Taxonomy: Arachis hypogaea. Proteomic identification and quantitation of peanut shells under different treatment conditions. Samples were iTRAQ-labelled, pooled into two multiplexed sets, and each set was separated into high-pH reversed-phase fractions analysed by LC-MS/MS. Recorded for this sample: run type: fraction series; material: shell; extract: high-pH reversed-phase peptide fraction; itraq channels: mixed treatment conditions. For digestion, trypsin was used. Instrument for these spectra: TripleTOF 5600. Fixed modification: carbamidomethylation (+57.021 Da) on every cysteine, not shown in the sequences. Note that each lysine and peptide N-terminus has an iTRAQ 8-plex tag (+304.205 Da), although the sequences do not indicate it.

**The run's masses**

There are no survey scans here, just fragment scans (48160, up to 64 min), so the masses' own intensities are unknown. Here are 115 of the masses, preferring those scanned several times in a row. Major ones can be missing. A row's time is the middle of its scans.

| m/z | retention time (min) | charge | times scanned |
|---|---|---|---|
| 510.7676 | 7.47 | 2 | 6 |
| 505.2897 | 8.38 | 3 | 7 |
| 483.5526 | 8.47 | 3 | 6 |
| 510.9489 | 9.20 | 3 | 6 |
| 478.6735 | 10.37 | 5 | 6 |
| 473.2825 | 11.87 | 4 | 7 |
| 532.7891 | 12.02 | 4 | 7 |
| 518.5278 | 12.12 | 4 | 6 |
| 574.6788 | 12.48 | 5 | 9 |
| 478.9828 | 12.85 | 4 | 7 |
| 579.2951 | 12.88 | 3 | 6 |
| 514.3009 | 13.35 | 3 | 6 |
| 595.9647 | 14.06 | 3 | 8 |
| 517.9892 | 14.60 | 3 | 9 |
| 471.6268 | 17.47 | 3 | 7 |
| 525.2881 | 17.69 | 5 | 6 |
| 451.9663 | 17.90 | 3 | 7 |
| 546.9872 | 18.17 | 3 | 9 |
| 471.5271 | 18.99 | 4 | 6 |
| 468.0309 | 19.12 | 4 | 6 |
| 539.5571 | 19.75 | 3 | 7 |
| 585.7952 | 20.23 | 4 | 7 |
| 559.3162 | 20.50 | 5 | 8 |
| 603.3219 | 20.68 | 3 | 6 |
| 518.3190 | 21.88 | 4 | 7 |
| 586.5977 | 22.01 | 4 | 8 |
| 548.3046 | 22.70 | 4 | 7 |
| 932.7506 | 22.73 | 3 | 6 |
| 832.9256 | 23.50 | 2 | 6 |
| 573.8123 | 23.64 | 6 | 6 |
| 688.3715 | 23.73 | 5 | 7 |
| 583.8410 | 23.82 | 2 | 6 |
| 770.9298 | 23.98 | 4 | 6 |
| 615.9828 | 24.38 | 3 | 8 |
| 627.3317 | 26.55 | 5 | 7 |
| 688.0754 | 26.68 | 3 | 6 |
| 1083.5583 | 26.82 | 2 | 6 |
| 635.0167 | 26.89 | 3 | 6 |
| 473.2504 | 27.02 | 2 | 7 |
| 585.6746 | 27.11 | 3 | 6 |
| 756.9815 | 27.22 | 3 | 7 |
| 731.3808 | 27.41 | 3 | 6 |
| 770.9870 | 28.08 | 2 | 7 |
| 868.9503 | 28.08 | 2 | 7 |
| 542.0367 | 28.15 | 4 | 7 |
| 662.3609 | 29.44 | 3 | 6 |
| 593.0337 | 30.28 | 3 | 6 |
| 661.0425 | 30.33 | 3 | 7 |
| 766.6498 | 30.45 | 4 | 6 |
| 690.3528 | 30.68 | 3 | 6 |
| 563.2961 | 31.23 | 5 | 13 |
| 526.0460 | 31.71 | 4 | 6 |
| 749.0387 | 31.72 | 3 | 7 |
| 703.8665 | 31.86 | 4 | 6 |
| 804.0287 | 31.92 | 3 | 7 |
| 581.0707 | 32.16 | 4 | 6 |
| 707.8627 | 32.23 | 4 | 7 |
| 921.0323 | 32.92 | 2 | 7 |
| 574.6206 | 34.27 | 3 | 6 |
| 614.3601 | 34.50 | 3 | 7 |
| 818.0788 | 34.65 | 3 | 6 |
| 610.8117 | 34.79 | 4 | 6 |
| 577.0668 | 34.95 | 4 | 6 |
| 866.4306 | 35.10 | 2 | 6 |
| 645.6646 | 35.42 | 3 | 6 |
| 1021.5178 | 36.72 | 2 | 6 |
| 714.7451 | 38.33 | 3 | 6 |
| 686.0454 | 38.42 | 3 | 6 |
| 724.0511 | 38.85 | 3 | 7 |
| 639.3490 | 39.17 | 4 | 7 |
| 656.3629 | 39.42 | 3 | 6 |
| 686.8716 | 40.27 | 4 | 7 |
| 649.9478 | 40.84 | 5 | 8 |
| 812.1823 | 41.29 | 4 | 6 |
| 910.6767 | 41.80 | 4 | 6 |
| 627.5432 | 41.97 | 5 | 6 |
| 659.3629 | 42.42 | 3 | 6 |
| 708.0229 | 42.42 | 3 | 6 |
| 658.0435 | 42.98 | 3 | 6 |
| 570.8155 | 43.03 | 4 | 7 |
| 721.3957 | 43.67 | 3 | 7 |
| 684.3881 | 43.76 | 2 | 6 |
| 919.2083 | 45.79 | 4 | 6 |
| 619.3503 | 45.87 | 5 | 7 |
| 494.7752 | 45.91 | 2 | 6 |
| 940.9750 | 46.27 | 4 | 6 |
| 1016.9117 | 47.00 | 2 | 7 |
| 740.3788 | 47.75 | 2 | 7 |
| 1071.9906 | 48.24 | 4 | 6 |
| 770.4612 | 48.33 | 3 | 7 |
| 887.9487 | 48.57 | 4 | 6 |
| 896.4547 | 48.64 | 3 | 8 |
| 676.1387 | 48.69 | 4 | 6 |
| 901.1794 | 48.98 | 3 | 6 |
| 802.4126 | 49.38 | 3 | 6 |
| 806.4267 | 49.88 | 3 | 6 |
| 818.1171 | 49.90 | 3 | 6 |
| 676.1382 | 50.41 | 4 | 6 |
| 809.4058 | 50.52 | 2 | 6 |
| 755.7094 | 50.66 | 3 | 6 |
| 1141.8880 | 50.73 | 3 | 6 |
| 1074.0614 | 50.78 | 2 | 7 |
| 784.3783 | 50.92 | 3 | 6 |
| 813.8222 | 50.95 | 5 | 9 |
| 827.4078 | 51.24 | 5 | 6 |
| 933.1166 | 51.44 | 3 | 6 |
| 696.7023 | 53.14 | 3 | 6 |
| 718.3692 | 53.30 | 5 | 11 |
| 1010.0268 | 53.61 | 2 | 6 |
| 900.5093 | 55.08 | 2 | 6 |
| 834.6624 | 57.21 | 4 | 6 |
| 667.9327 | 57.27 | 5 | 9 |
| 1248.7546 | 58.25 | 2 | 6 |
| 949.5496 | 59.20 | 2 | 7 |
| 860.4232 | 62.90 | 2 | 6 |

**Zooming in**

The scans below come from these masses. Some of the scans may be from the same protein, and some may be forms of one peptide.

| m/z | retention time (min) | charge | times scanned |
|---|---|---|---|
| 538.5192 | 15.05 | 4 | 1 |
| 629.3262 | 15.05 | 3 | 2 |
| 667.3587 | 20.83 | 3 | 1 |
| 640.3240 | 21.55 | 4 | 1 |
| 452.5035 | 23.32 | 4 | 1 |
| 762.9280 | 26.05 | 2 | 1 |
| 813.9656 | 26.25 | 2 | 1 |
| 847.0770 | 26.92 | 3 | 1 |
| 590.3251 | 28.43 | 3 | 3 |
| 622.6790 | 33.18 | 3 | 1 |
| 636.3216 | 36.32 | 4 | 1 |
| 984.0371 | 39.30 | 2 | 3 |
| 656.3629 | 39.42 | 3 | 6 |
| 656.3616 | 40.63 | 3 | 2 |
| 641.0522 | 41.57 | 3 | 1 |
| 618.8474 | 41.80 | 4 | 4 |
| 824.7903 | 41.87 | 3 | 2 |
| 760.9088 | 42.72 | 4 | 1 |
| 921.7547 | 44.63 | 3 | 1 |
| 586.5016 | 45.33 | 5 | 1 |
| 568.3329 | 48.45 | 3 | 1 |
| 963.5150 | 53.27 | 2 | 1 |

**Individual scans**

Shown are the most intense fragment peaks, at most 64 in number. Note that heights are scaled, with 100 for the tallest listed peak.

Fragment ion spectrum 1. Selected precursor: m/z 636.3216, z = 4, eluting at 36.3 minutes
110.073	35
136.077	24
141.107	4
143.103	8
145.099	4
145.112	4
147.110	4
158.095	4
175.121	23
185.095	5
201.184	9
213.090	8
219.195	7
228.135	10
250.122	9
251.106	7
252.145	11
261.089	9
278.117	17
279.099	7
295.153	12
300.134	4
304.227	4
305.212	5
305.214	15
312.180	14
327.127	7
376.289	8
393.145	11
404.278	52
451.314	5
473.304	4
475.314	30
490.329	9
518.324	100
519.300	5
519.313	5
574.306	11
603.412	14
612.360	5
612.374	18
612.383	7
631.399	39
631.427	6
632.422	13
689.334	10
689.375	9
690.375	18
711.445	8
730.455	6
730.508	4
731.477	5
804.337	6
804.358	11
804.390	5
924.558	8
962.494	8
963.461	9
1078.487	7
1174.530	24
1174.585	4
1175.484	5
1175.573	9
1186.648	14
Leading candidate: VAHVVNFDLPNDIDDYVHR (high)
Peak labels: 110.073 imm(H), 136.077 imm(Y), 158.095 y_1-NH3, 175.121 y_1, 295.153 y_2-NH3, 305.212 tag ion, 312.180 y_2, 327.127 internal PND, 376.289 a_1, 404.278 b_1, 475.314 b_2, 574.306 y_4, 612.374 b_3, 689.334 y_5, 690.375 b_10-NH3²⁺, 711.445 b_4, 804.358 y_6, 924.558 b_6, 1175.573 b_18-H2O²⁺, 1186.648 b_8

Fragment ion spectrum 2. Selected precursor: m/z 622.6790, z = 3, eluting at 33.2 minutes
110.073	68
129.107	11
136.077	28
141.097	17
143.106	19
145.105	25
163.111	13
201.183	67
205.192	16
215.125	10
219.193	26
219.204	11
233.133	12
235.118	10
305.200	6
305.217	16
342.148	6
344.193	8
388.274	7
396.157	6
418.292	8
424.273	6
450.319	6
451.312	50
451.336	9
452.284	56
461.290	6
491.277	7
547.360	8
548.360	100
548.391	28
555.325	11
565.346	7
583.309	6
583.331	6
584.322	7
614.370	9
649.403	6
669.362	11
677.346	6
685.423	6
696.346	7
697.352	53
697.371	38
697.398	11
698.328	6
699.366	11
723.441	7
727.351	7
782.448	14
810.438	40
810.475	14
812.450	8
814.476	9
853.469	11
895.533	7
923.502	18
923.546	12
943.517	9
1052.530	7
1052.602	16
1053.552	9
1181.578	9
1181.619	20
Leading candidate: FMNLLEEHPK (high)
Peak labels: 110.073 imm(H), 451.312 y_1, 452.284 b_1, 555.325 a_2, 583.331 b_2, 669.362 a_3, 685.423 y_3, 697.371 b_3, 699.366 b_9-H2O²⁺, 810.438 b_4, 814.476 y_4, 923.546 b_5, 943.517 y_5, 1181.619 b_7

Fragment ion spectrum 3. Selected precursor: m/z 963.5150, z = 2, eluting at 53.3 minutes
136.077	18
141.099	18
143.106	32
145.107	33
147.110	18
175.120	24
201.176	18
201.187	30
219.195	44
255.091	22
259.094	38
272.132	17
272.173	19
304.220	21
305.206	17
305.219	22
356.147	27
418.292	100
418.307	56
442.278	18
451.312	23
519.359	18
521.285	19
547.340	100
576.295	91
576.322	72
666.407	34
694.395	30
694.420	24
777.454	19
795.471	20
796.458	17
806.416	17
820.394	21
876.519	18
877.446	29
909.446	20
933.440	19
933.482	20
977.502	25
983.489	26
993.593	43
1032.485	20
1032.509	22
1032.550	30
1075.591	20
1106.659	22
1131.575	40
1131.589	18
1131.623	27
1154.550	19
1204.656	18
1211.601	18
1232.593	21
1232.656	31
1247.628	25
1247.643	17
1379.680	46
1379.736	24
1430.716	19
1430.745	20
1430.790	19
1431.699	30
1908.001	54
Leading candidate: LEFTVVLEDVTSNR (high)
Peak labels: 175.120 y_1, 272.132 y_2-NH3, 418.292 b_1, 547.340 b_2, 576.322 y_5, 666.407 a_3, 694.420 b_3, 777.454 b_4-H2O, 795.471 b_4, 820.394 y_7, 876.519 b_5-H2O, 933.482 y_8, 993.593 b_6, 1032.550 y_9, 1106.659 b_7, 1131.589 y_10, 1232.656 y_11, 1379.736 y_12

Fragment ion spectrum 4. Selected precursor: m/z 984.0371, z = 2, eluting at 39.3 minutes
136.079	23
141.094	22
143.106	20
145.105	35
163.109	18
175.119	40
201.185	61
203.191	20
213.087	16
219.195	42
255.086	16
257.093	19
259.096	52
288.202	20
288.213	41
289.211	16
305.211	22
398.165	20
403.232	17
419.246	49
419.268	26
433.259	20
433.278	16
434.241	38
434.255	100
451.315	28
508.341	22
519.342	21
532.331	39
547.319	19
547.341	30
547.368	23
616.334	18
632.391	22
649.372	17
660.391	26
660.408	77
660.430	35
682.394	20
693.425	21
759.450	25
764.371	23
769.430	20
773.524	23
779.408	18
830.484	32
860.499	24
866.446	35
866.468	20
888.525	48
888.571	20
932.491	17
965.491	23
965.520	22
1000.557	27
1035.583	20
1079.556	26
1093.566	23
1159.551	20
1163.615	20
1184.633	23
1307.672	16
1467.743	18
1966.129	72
Leading candidate: ELLIDFYSSSGK (high)
Peak labels: 305.211 tag ion, 398.165 internal FYS, 434.255 b_1, 451.315 y_1, 508.341 y_2, 519.342 a_2, 547.341 b_2, 660.430 b_3, 682.394 y_4, 769.430 y_5, 888.525 b_5, 932.491 y_6, 1035.583 b_6, 1079.556 y_7, 1307.672 y_9

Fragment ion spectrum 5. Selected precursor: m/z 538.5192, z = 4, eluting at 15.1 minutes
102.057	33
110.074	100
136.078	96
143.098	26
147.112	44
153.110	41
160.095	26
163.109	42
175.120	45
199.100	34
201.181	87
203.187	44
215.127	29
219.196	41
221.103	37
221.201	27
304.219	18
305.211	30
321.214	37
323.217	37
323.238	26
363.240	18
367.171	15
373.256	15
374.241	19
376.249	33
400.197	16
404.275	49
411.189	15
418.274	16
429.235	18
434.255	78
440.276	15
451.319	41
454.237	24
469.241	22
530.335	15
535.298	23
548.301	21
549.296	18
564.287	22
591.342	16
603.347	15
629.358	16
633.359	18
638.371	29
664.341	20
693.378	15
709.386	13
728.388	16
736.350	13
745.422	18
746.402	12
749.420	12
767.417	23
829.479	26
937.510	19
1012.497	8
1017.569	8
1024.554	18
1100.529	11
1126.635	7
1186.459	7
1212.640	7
Leading candidate: ENTEGEYSGLEHQVVR (high)
Peak labels: 110.074 imm(H), 136.078 imm(Y), 175.120 y_1, 305.211 tag ion, 373.256 y_3, 434.255 b_1, 548.301 b_2, 638.371 y_5, 767.417 y_6, 937.510 y_8, 1024.554 y_9

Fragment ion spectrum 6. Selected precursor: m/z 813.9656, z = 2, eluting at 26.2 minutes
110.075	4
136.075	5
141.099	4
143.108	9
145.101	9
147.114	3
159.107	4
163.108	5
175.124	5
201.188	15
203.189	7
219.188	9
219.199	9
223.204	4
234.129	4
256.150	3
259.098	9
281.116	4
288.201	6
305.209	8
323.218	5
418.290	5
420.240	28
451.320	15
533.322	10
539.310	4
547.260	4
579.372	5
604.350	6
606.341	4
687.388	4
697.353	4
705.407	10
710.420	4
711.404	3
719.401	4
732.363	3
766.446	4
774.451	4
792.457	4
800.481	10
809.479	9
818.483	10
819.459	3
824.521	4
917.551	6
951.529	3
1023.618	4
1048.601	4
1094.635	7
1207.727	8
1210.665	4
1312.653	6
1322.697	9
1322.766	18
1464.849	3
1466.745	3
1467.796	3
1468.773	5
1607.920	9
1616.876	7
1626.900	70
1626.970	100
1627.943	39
Leading candidate: DIATIVMQK (fairly high)
Peak labels: 305.209 tag ion, 420.240 b_1, 451.320 y_1, 533.322 b_2, 539.310 y_7-NH3²⁺, 579.372 y_2, 604.350 b_3, 687.388 b_4-H2O, 705.407 b_4, 710.420 y_3, 792.457 y_4-NH3, 800.481 b_5-H2O, 809.479 y_4, 818.483 b_5, 917.551 b_6, 1023.618 y_6, 1048.601 b_7, 1094.635 y_7, 1207.727 y_8, 1626.970 precursor

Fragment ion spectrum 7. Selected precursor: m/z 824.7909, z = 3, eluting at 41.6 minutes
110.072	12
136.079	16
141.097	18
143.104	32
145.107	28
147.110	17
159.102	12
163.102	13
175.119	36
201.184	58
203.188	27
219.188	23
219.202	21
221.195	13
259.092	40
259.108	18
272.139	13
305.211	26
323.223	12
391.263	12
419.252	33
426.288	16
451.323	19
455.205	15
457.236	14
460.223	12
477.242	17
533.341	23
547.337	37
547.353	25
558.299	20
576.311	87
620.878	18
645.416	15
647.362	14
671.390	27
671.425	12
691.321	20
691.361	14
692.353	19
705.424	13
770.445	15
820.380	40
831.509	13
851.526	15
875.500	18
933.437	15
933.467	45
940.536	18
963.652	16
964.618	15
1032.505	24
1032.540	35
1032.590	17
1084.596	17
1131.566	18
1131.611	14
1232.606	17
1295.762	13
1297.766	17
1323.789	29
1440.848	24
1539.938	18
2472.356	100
Against scan 3, the neutral mass is about 546.34 Da heavier. The peaks in common include that scan's y_1, y_5, y_7, y_8, y_9 and y_10. Shifted by that mass: that scan's b_6 to 1539.938 (b_8 here).
Leading candidate: NKLEFTVVLEDVTSNR (high)
Peak labels: 175.119 y_1, 272.139 y_2-NH3, 305.211 tag ion, 391.263 a_1, 419.252 b_1, 426.288 b_2²⁺, 460.223 y_4-NH3, 477.242 y_4, 547.337 b_4²⁺, 558.299 y_5-H2O, 576.311 y_5, 620.878 b_5²⁺, 671.390 b_6²⁺, 820.380 y_7, 933.467 y_8, 940.536 b_11-NH3²⁺, 1032.540 y_9, 1131.611 y_10, 1323.789 b_6-H2O, 1440.848 b_7, 1539.938 b_8

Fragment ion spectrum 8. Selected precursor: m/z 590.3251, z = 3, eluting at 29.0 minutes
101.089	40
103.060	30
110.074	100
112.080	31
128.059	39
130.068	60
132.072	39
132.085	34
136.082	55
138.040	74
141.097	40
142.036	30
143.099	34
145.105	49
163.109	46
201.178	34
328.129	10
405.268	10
Leading candidate: TCLGIM[Oxidation]TNLLTVI (low)
Peak labels: none

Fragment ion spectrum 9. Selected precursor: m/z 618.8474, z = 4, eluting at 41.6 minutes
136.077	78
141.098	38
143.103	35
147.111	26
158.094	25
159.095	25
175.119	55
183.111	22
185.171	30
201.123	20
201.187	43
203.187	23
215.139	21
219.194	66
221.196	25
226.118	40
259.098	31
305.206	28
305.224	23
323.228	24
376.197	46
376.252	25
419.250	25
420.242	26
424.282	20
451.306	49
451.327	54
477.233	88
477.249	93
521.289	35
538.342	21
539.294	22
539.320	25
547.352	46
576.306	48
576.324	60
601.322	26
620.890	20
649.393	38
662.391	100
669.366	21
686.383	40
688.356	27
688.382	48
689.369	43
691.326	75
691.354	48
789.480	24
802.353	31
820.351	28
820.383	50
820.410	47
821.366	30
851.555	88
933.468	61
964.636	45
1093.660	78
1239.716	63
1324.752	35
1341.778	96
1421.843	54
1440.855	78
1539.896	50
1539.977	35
The same neutral mass as scan 7, in a different charge state and at about the same time. Recurring here: that scan's b_1, b_5²⁺, b_7, y_1, y_4, y_5, y_7 and y_8.
Leading candidate: NKLEFTVVLEDVTSNR (high)
Peak labels: 158.094 y_1-NH3, 175.119 y_1, 376.197 y_3, 419.250 b_1, 477.233 internal EFTV, 477.249 y_4, 538.342 b_4-H2O²⁺, 547.352 b_4²⁺, 576.306 y_5, 620.890 b_5²⁺, 662.391 b_6-H2O²⁺, 691.326 y_6, 802.353 y_7-H2O, 820.383 y_7, 851.555 b_2, 933.468 y_8, 964.636 b_3, 1324.752 b_6-NH3, 1341.778 b_6, 1440.855 b_7

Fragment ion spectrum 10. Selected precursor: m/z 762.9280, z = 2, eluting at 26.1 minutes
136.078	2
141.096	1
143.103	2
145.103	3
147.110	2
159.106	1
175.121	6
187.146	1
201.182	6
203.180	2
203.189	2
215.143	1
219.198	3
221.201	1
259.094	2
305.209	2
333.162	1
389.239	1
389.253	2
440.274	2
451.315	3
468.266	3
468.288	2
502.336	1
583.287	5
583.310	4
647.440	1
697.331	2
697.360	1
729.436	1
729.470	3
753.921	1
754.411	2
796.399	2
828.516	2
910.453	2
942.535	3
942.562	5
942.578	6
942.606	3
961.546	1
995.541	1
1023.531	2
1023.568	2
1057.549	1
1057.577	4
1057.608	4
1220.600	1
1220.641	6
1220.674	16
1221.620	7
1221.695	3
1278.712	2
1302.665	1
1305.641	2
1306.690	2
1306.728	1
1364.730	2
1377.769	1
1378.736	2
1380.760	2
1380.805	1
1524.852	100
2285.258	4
Leading candidate: YDNVNLITIR (high)
Peak labels: 136.078 imm(Y), 175.121 y_1, 389.253 y_3, 440.274 a_1, 502.336 y_4, 583.310 b_2, 729.470 y_6, 753.921 precursor-H2O²⁺, 754.411 precursor-NH3²⁺, 796.399 b_4, 828.516 y_7, 910.453 b_5, 942.578 y_8, 1023.531 b_6, 1057.608 y_9, 1220.641 b_8-NH3

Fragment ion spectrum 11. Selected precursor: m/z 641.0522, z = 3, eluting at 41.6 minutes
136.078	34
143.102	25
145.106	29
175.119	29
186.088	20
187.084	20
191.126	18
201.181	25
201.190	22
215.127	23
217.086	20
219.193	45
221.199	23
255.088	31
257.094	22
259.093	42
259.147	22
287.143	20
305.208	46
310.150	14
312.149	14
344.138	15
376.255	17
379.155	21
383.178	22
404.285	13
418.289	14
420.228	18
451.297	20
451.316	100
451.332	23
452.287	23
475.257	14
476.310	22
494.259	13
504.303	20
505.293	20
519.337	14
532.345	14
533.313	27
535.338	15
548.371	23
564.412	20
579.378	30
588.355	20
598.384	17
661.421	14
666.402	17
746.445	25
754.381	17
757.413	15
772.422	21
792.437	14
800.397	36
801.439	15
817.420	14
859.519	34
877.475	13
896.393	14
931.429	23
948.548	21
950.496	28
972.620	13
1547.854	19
Leading candidate: QALELIQELQK (high)
Peak labels: 451.316 y_1, 476.310 a_2, 504.303 b_2, 579.378 y_2, 746.445 b_4, 859.519 b_5, 972.620 b_6

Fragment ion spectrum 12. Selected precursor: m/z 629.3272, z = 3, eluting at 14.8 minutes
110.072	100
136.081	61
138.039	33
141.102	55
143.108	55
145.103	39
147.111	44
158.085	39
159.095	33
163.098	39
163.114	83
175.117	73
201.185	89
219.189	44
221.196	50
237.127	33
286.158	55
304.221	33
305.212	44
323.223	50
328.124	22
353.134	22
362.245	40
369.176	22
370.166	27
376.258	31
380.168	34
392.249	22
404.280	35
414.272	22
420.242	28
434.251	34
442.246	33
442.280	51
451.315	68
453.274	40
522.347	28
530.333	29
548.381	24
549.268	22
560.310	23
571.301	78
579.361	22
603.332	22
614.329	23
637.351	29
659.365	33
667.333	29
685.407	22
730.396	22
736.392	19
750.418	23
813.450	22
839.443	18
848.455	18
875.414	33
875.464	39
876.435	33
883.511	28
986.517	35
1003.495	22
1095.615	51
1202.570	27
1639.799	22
Leading candidate: HELQAQSEELEIR (high)
Peak labels: 110.072 imm(H), 175.117 y_1, 286.158 b_2²⁺, 305.212 tag ion, 414.272 a_1, 442.246 b_5²⁺, 442.280 b_1, 530.333 y_4, 614.329 b_8²⁺, 659.365 y_5, 875.464 y_7, 883.511 b_5, 1003.495 y_8

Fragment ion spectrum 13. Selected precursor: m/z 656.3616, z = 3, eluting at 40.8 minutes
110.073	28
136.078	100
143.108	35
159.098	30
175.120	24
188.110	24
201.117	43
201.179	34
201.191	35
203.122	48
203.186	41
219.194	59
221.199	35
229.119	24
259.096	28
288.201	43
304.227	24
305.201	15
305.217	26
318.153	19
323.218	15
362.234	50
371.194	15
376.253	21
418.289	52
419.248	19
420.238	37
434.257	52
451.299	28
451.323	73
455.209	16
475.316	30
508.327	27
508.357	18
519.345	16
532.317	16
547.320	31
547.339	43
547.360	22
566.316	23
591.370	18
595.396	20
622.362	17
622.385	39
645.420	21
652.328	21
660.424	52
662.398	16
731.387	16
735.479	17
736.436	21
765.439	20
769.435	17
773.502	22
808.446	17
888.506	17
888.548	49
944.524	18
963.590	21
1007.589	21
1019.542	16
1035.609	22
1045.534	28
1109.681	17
Same neutral mass as scan 4, in a different charge state. Recurring here: that scan's b_1, b_2, b_3, y_1 and y_5.
Leading candidate: ELLIDFYSSSGK (high)
Peak labels: 136.078 imm(Y), 434.257 b_1, 451.323 y_1, 519.345 a_2, 547.339 b_2, 660.424 b_3, 769.435 y_5, 773.502 b_4, 888.548 b_5, 1035.609 b_6

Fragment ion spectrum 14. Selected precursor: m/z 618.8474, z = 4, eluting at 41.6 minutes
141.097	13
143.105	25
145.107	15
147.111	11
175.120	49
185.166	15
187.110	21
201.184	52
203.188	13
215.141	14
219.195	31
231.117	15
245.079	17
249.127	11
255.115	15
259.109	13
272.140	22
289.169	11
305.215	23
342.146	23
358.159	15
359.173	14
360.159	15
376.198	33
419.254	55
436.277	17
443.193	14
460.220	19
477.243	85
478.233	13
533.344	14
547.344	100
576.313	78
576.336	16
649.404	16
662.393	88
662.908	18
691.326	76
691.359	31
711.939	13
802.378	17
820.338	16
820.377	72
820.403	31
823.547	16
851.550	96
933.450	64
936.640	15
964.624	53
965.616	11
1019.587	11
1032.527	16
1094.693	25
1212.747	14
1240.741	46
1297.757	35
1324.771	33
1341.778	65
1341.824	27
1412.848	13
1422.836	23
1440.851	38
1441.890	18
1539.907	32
Same precursor as scan 9 and at about the same time. Shared peaks include that scan's b_7, y_1, y_3, y_4, y_5, y_6, y_7 and y_8.
Leading candidate: NKLEFTVVLEDVTSNR (high)
Peak labels: 175.120 y_1, 272.140 y_2-NH3, 358.159 internal LED, 359.173 y_3-NH3, 376.198 y_3, 419.254 b_1, 460.220 y_4-NH3, 477.243 y_4, 547.344 b_4²⁺, 576.313 y_5, 662.393 b_6-H2O²⁺, 691.326 y_6, 711.939 b_7-H2O²⁺, 802.378 y_7-H2O, 820.377 y_7, 823.547 a_2, 851.550 b_2, 933.450 y_8, 936.640 a_3, 964.624 b_3, 1032.527 y_9, 1212.747 a_5, 1240.741 b_5, 1324.771 b_6-NH3, 1341.778 b_6, 1422.836 b_7-H2O, 1440.851 b_7, 1539.907 b_8

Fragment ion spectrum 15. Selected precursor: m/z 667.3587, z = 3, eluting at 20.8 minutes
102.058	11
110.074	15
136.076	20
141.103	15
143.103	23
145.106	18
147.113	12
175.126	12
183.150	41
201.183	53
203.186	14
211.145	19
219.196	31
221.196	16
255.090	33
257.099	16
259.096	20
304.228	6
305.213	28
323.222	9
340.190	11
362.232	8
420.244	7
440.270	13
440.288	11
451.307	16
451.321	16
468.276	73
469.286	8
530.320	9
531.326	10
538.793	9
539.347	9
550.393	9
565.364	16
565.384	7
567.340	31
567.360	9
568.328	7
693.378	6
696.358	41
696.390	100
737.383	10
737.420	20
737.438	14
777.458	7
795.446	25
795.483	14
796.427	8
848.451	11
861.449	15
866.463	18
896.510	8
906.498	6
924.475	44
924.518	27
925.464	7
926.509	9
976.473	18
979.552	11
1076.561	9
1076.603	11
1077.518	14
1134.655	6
Leading candidate: YVEVEPLEGDNK (high)
Peak labels: 136.076 imm(Y), 305.213 tag ion, 340.190 internal EPL, 440.288 a_1, 451.321 y_1, 468.276 b_1, 538.793 y_7²⁺, 539.347 a_2, 565.364 y_2, 567.340 b_2, 696.390 b_3, 737.420 y_4, 777.458 b_4-H2O, 795.446 b_4, 848.451 y_5-H2O, 866.463 y_5, 896.510 a_5, 906.498 b_5-H2O, 924.518 b_5, 979.552 y_6, 1076.603 y_7, 1134.655 b_7

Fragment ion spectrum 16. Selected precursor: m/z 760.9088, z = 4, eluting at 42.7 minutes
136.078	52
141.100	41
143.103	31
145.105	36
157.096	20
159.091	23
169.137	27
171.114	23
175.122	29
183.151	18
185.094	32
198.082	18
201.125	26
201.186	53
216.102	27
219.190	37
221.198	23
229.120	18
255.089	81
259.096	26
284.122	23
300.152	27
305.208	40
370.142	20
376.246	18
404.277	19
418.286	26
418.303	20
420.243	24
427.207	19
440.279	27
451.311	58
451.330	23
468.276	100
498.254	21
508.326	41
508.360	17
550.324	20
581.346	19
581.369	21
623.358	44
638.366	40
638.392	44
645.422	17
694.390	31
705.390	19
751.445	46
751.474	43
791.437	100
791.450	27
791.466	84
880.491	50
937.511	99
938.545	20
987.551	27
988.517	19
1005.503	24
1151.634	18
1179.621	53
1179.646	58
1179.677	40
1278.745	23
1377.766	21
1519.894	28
Leading candidate: YIGLEGLEVVNTTTMQPVPADGK (high)
Peak labels: 136.078 imm(Y), 284.122 internal PAD, 300.152 internal GLE, 305.208 tag ion, 440.279 a_1, 451.311 y_1, 468.276 b_1, 508.326 y_2, 581.369 b_2, 623.358 y_3, 638.392 b_3, 694.390 y_4, 751.474 b_4, 791.450 y_5, 880.491 b_5, 937.511 b_6, 987.551 y_7, 1179.646 b_8, 1278.745 b_9, 1377.766 b_10

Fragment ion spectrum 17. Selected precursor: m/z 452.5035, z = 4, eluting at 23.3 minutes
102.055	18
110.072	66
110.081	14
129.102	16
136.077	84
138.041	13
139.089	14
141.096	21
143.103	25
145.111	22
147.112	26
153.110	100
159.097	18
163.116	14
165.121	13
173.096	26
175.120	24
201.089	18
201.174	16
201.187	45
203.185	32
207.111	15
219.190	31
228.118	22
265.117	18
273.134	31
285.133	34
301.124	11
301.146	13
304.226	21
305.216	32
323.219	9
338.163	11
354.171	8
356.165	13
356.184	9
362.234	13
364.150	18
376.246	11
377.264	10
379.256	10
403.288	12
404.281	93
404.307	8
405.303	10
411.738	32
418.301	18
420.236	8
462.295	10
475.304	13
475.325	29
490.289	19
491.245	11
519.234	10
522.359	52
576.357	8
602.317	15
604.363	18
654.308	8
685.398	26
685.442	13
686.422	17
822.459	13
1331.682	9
Leading candidate: VAEYAFHYAK (high)
Peak labels: 102.055 imm(E), 110.072 imm(H), 136.077 imm(Y), 305.216 tag ion, 364.150 internal AEY, 404.281 b_1, 411.738 y_4²⁺, 475.325 b_2, 519.234 internal YAFH, 522.359 y_2, 576.357 a_3, 602.317 y_7²⁺, 604.363 b_3

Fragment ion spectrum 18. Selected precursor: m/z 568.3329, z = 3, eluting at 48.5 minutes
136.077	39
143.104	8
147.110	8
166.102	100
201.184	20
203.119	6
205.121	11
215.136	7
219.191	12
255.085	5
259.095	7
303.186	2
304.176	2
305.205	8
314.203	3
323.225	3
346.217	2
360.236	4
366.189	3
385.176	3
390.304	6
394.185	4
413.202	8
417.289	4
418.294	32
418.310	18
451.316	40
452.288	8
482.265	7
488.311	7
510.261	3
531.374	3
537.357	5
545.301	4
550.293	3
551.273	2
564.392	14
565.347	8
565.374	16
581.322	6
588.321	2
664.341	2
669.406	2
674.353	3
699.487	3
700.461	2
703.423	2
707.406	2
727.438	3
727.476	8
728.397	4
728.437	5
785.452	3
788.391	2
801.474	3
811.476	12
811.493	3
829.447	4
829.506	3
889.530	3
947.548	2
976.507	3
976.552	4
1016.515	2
Leading candidate: LFYTFYLK (high)
Peak labels: 136.077 imm(Y), 390.304 a_1, 418.294 b_1, 451.316 y_1, 564.392 y_2, 565.374 b_2, 727.476 y_3, 728.437 b_3, 811.476 b_4-H2O, 976.552 b_5

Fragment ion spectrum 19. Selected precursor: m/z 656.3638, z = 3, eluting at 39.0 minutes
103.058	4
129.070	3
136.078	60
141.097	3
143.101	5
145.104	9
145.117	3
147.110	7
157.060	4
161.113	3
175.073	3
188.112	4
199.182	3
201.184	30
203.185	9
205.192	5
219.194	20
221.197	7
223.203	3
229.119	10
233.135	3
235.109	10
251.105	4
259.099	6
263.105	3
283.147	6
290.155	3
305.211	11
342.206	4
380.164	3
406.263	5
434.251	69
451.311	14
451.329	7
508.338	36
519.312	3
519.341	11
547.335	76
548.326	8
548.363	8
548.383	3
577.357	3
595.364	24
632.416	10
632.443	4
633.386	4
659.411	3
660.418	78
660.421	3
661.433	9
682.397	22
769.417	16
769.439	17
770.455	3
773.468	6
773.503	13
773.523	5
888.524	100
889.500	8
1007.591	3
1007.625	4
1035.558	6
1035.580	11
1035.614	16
Same precursor as scan 13, but 2 min earlier. Shared peaks include scan 13's b_1, b_2, b_3, b_4, b_6 and y_5.
Leading candidate: ELLIDFYSSSGK (high)
Peak labels: 136.078 imm(Y), 305.211 tag ion, 406.263 a_1, 434.251 b_1, 451.311 y_1, 508.338 y_2, 519.341 a_2, 547.335 b_2, 577.357 y_3-H2O, 595.364 y_3, 632.416 a_3, 660.421 b_3, 682.397 y_4, 769.439 y_5, 773.503 b_4, 888.524 b_5, 1035.614 b_6

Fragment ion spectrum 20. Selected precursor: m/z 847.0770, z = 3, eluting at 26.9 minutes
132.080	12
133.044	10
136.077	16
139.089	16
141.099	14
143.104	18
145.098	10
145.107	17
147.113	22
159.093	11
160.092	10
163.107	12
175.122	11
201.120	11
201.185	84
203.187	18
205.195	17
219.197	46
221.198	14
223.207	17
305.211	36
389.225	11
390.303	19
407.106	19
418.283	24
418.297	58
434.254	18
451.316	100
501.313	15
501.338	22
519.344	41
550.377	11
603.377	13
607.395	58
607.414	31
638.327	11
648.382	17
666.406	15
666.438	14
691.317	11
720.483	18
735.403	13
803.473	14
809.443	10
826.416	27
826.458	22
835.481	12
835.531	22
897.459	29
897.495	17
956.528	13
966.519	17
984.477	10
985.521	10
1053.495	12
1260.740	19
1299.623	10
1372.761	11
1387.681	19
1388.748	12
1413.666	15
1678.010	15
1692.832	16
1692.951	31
Leading candidate: LTFCASSNNNCMDIGVK (high)
Peak labels: 133.044 imm(C(cam)), 305.211 tag ion, 390.303 a_1, 407.106 internal CMD, 418.297 b_1, 451.316 y_1, 501.338 b_2-H2O, 519.344 b_2, 550.377 y_2, 607.414 y_3, 666.406 b_3, 720.483 y_4, 826.458 b_4, 835.531 y_5, 897.495 b_5, 966.519 b_6-H2O, 1299.623 b_9, 1413.666 b_10

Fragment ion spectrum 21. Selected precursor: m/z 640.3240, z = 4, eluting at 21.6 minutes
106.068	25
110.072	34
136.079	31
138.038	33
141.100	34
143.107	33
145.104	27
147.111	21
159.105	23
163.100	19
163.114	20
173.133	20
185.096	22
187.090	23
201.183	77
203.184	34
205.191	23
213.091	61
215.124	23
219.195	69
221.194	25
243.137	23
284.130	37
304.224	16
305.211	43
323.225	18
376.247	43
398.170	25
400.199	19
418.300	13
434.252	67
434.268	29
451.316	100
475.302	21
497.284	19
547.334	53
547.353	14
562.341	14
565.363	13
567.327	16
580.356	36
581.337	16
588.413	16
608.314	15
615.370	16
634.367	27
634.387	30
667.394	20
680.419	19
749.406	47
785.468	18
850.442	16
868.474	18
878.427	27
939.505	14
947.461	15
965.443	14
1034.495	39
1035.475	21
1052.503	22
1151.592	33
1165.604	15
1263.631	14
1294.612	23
Leading candidate: EISDESSLELPDANSSEK (high)
Peak labels: 305.211 tag ion, 434.252 b_1, 451.316 y_1, 547.334 b_2, 562.341 y_2-H2O, 580.356 y_2, 634.367 b_3, 667.394 y_3, 749.406 b_4, 850.442 y_5-H2O, 868.474 y_5, 878.427 b_5, 939.505 y_6, 947.461 b_6-H2O, 1034.495 b_7-H2O, 1052.503 b_7, 1151.592 y_8, 1165.604 b_8, 1294.612 b_9

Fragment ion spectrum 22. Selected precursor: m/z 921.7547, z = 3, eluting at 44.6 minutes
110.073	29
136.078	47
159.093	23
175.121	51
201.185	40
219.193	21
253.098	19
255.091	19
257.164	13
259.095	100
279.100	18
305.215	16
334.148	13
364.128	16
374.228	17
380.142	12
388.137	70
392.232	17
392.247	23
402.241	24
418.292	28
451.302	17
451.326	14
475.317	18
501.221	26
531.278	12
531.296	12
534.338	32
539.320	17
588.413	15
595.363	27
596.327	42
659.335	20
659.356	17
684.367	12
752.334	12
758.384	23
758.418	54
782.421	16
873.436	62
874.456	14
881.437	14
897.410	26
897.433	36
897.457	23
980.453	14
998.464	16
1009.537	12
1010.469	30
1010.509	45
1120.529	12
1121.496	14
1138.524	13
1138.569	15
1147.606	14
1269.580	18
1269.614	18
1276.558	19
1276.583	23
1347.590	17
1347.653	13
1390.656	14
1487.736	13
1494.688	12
Leading candidate: SFGWDTYDAFMQHDVQELNR (high)
Peak labels: 110.073 imm(H), 136.078 imm(Y), 159.093 imm(W), 175.121 y_1, 305.215 tag ion, 392.247 b_1, 402.241 y_3, 531.296 y_4, 539.320 b_2, 596.327 b_3, 659.356 y_5, 758.418 y_6, 782.421 b_4, 873.436 y_7, 897.433 b_5, 1010.509 y_8, 1120.529 y_9-H2O, 1138.569 y_9, 1269.614 y_10, 1276.583 b_8, 1347.590 b_9, 1487.736 y_12, 1494.688 b_10

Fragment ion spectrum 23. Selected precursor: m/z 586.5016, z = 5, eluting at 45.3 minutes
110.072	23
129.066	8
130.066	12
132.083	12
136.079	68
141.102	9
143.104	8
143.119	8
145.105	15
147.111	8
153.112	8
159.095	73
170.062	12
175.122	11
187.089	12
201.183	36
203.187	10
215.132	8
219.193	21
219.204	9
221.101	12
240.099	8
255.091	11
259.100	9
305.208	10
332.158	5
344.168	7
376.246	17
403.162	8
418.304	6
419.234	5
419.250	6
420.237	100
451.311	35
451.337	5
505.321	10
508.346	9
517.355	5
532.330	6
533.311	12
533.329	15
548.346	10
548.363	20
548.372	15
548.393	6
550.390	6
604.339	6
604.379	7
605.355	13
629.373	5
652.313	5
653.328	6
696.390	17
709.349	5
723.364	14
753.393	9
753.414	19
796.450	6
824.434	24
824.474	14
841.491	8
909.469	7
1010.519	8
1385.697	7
Leading candidate: DIYGAWEQYLGLEHTDNAPK (fairly high)
Peak labels: 110.072 imm(H), 420.237 b_1, 451.311 y_1, 505.321 a_2, 533.329 b_2, 548.372 y_2, 696.390 b_3, 753.414 b_4, 796.450 a_5, 824.434 b_5, 1010.519 b_6

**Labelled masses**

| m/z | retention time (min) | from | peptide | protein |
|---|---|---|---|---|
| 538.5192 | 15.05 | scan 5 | ENTEGEYSGLEHQVVR | Isopropylmalate dehydrogenase-like domain-containing protein (A0A445E6U6) |
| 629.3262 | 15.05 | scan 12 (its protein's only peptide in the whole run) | HELQAQSEELEIR | Filament-like plant protein (A0A444WQ55) (rests on one peptide) |
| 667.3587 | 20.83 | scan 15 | YVEVEPLEGDNK | ubiquitinyl hydrolase 1 (A0A445C4I0) |
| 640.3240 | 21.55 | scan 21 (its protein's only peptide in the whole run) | EISDESSLELPDANSSEK | MBD domain-containing protein (A0A445D642) (rests on one peptide) |
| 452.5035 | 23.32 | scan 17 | VAEYAFHYAK | Isopropylmalate dehydrogenase-like domain-containing protein (A0A445E6U6) |
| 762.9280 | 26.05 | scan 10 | YDNVNLITIR | Isopropylmalate dehydrogenase-like domain-containing protein (A0A445E6U6) |
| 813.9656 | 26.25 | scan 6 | DIATIVMQK | C2H2-type domain-containing protein (A0A445ERZ1) |
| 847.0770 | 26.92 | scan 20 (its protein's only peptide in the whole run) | LTFCASSNNNCMDIGVK | Kunitz-type trypsin inhibitor (A0A444XDX9) (rests on one peptide) |
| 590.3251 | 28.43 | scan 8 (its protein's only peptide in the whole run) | TCLGIM[Oxidation]TNLLTVI (uncertain) | B-like cyclin (A0A445AR53), if the peptide is right (rests on one peptide) |
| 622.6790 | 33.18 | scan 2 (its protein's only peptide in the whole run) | FMNLLEEHPK | NEDD8-activating enzyme E1 catalytic subunit (A0A444ZCH9) (rests on one peptide) |
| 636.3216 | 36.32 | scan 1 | VAHVVNFDLPNDIDDYVHR | RNA helicase (A0A444ZBY6) |
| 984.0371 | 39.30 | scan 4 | ELLIDFYSSSGK | Protein argonaute (A0A445C479) |
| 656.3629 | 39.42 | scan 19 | ELLIDFYSSSGK | Protein argonaute (A0A445C479) |
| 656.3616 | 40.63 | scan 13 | ELLIDFYSSSGK | Protein argonaute (A0A445C479) |
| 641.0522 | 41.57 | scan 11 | QALELIQELQK | C2H2-type domain-containing protein (A0A445ERZ1) |
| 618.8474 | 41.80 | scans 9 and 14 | NKLEFTVVLEDVTSNR | Protein argonaute (A0A445C479) |
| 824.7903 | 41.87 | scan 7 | NKLEFTVVLEDVTSNR | Protein argonaute (A0A445C479) |
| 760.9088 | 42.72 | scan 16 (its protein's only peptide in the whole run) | YIGLEGLEVVNTTTMQPVPADGK | Acetate/butyrate--CoA ligase AAE7, peroxisomal (A0A445ELW5) (rests on one peptide) |
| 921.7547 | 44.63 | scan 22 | SFGWDTYDAFMQHDVQELNR | a variant or close relative of ubiquitinyl hydrolase 1 (A0A445C4I0) |
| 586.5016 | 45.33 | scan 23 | DIYGAWEQYLGLEHTDNAPK | a variant or close relative of ubiquitinyl hydrolase 1 (A0A445C4I0) |
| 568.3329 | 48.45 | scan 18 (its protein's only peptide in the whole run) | LFYTFYLK | allene-oxide cyclase (A0A444X9B6) (rests on one peptide) |
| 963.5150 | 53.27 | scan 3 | LEFTVVLEDVTSNR | Protein argonaute (A0A445C479) |

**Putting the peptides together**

- Scans 3, 4, 7, 9, 13, 14 and 19: 3 peptides of Protein argonaute (Ahy_A07g031552, A0A445C479). These scans cover residues 134-149 and 707-718 of its 911 residues.
- Scans 5, 10 and 17: 3 peptides of Isopropylmalate dehydrogenase-like domain-containing protein (Ahy_A02g005503, A0A445E6U6). These scans cover residues 143-168 and 185-194 of its 368 residues.
- Scans 6 and 11: 2 peptides of C2H2-type domain-containing protein (Ahy_A01g002985, A0A445ERZ1). These scans cover residues 139-147 and 182-192 of its 388 residues.
- Scans 15, 22 and 23: 3 peptides of ubiquitinyl hydrolase 1 (Ahy_A07g031608, A0A445C4I0) or of its close relatives.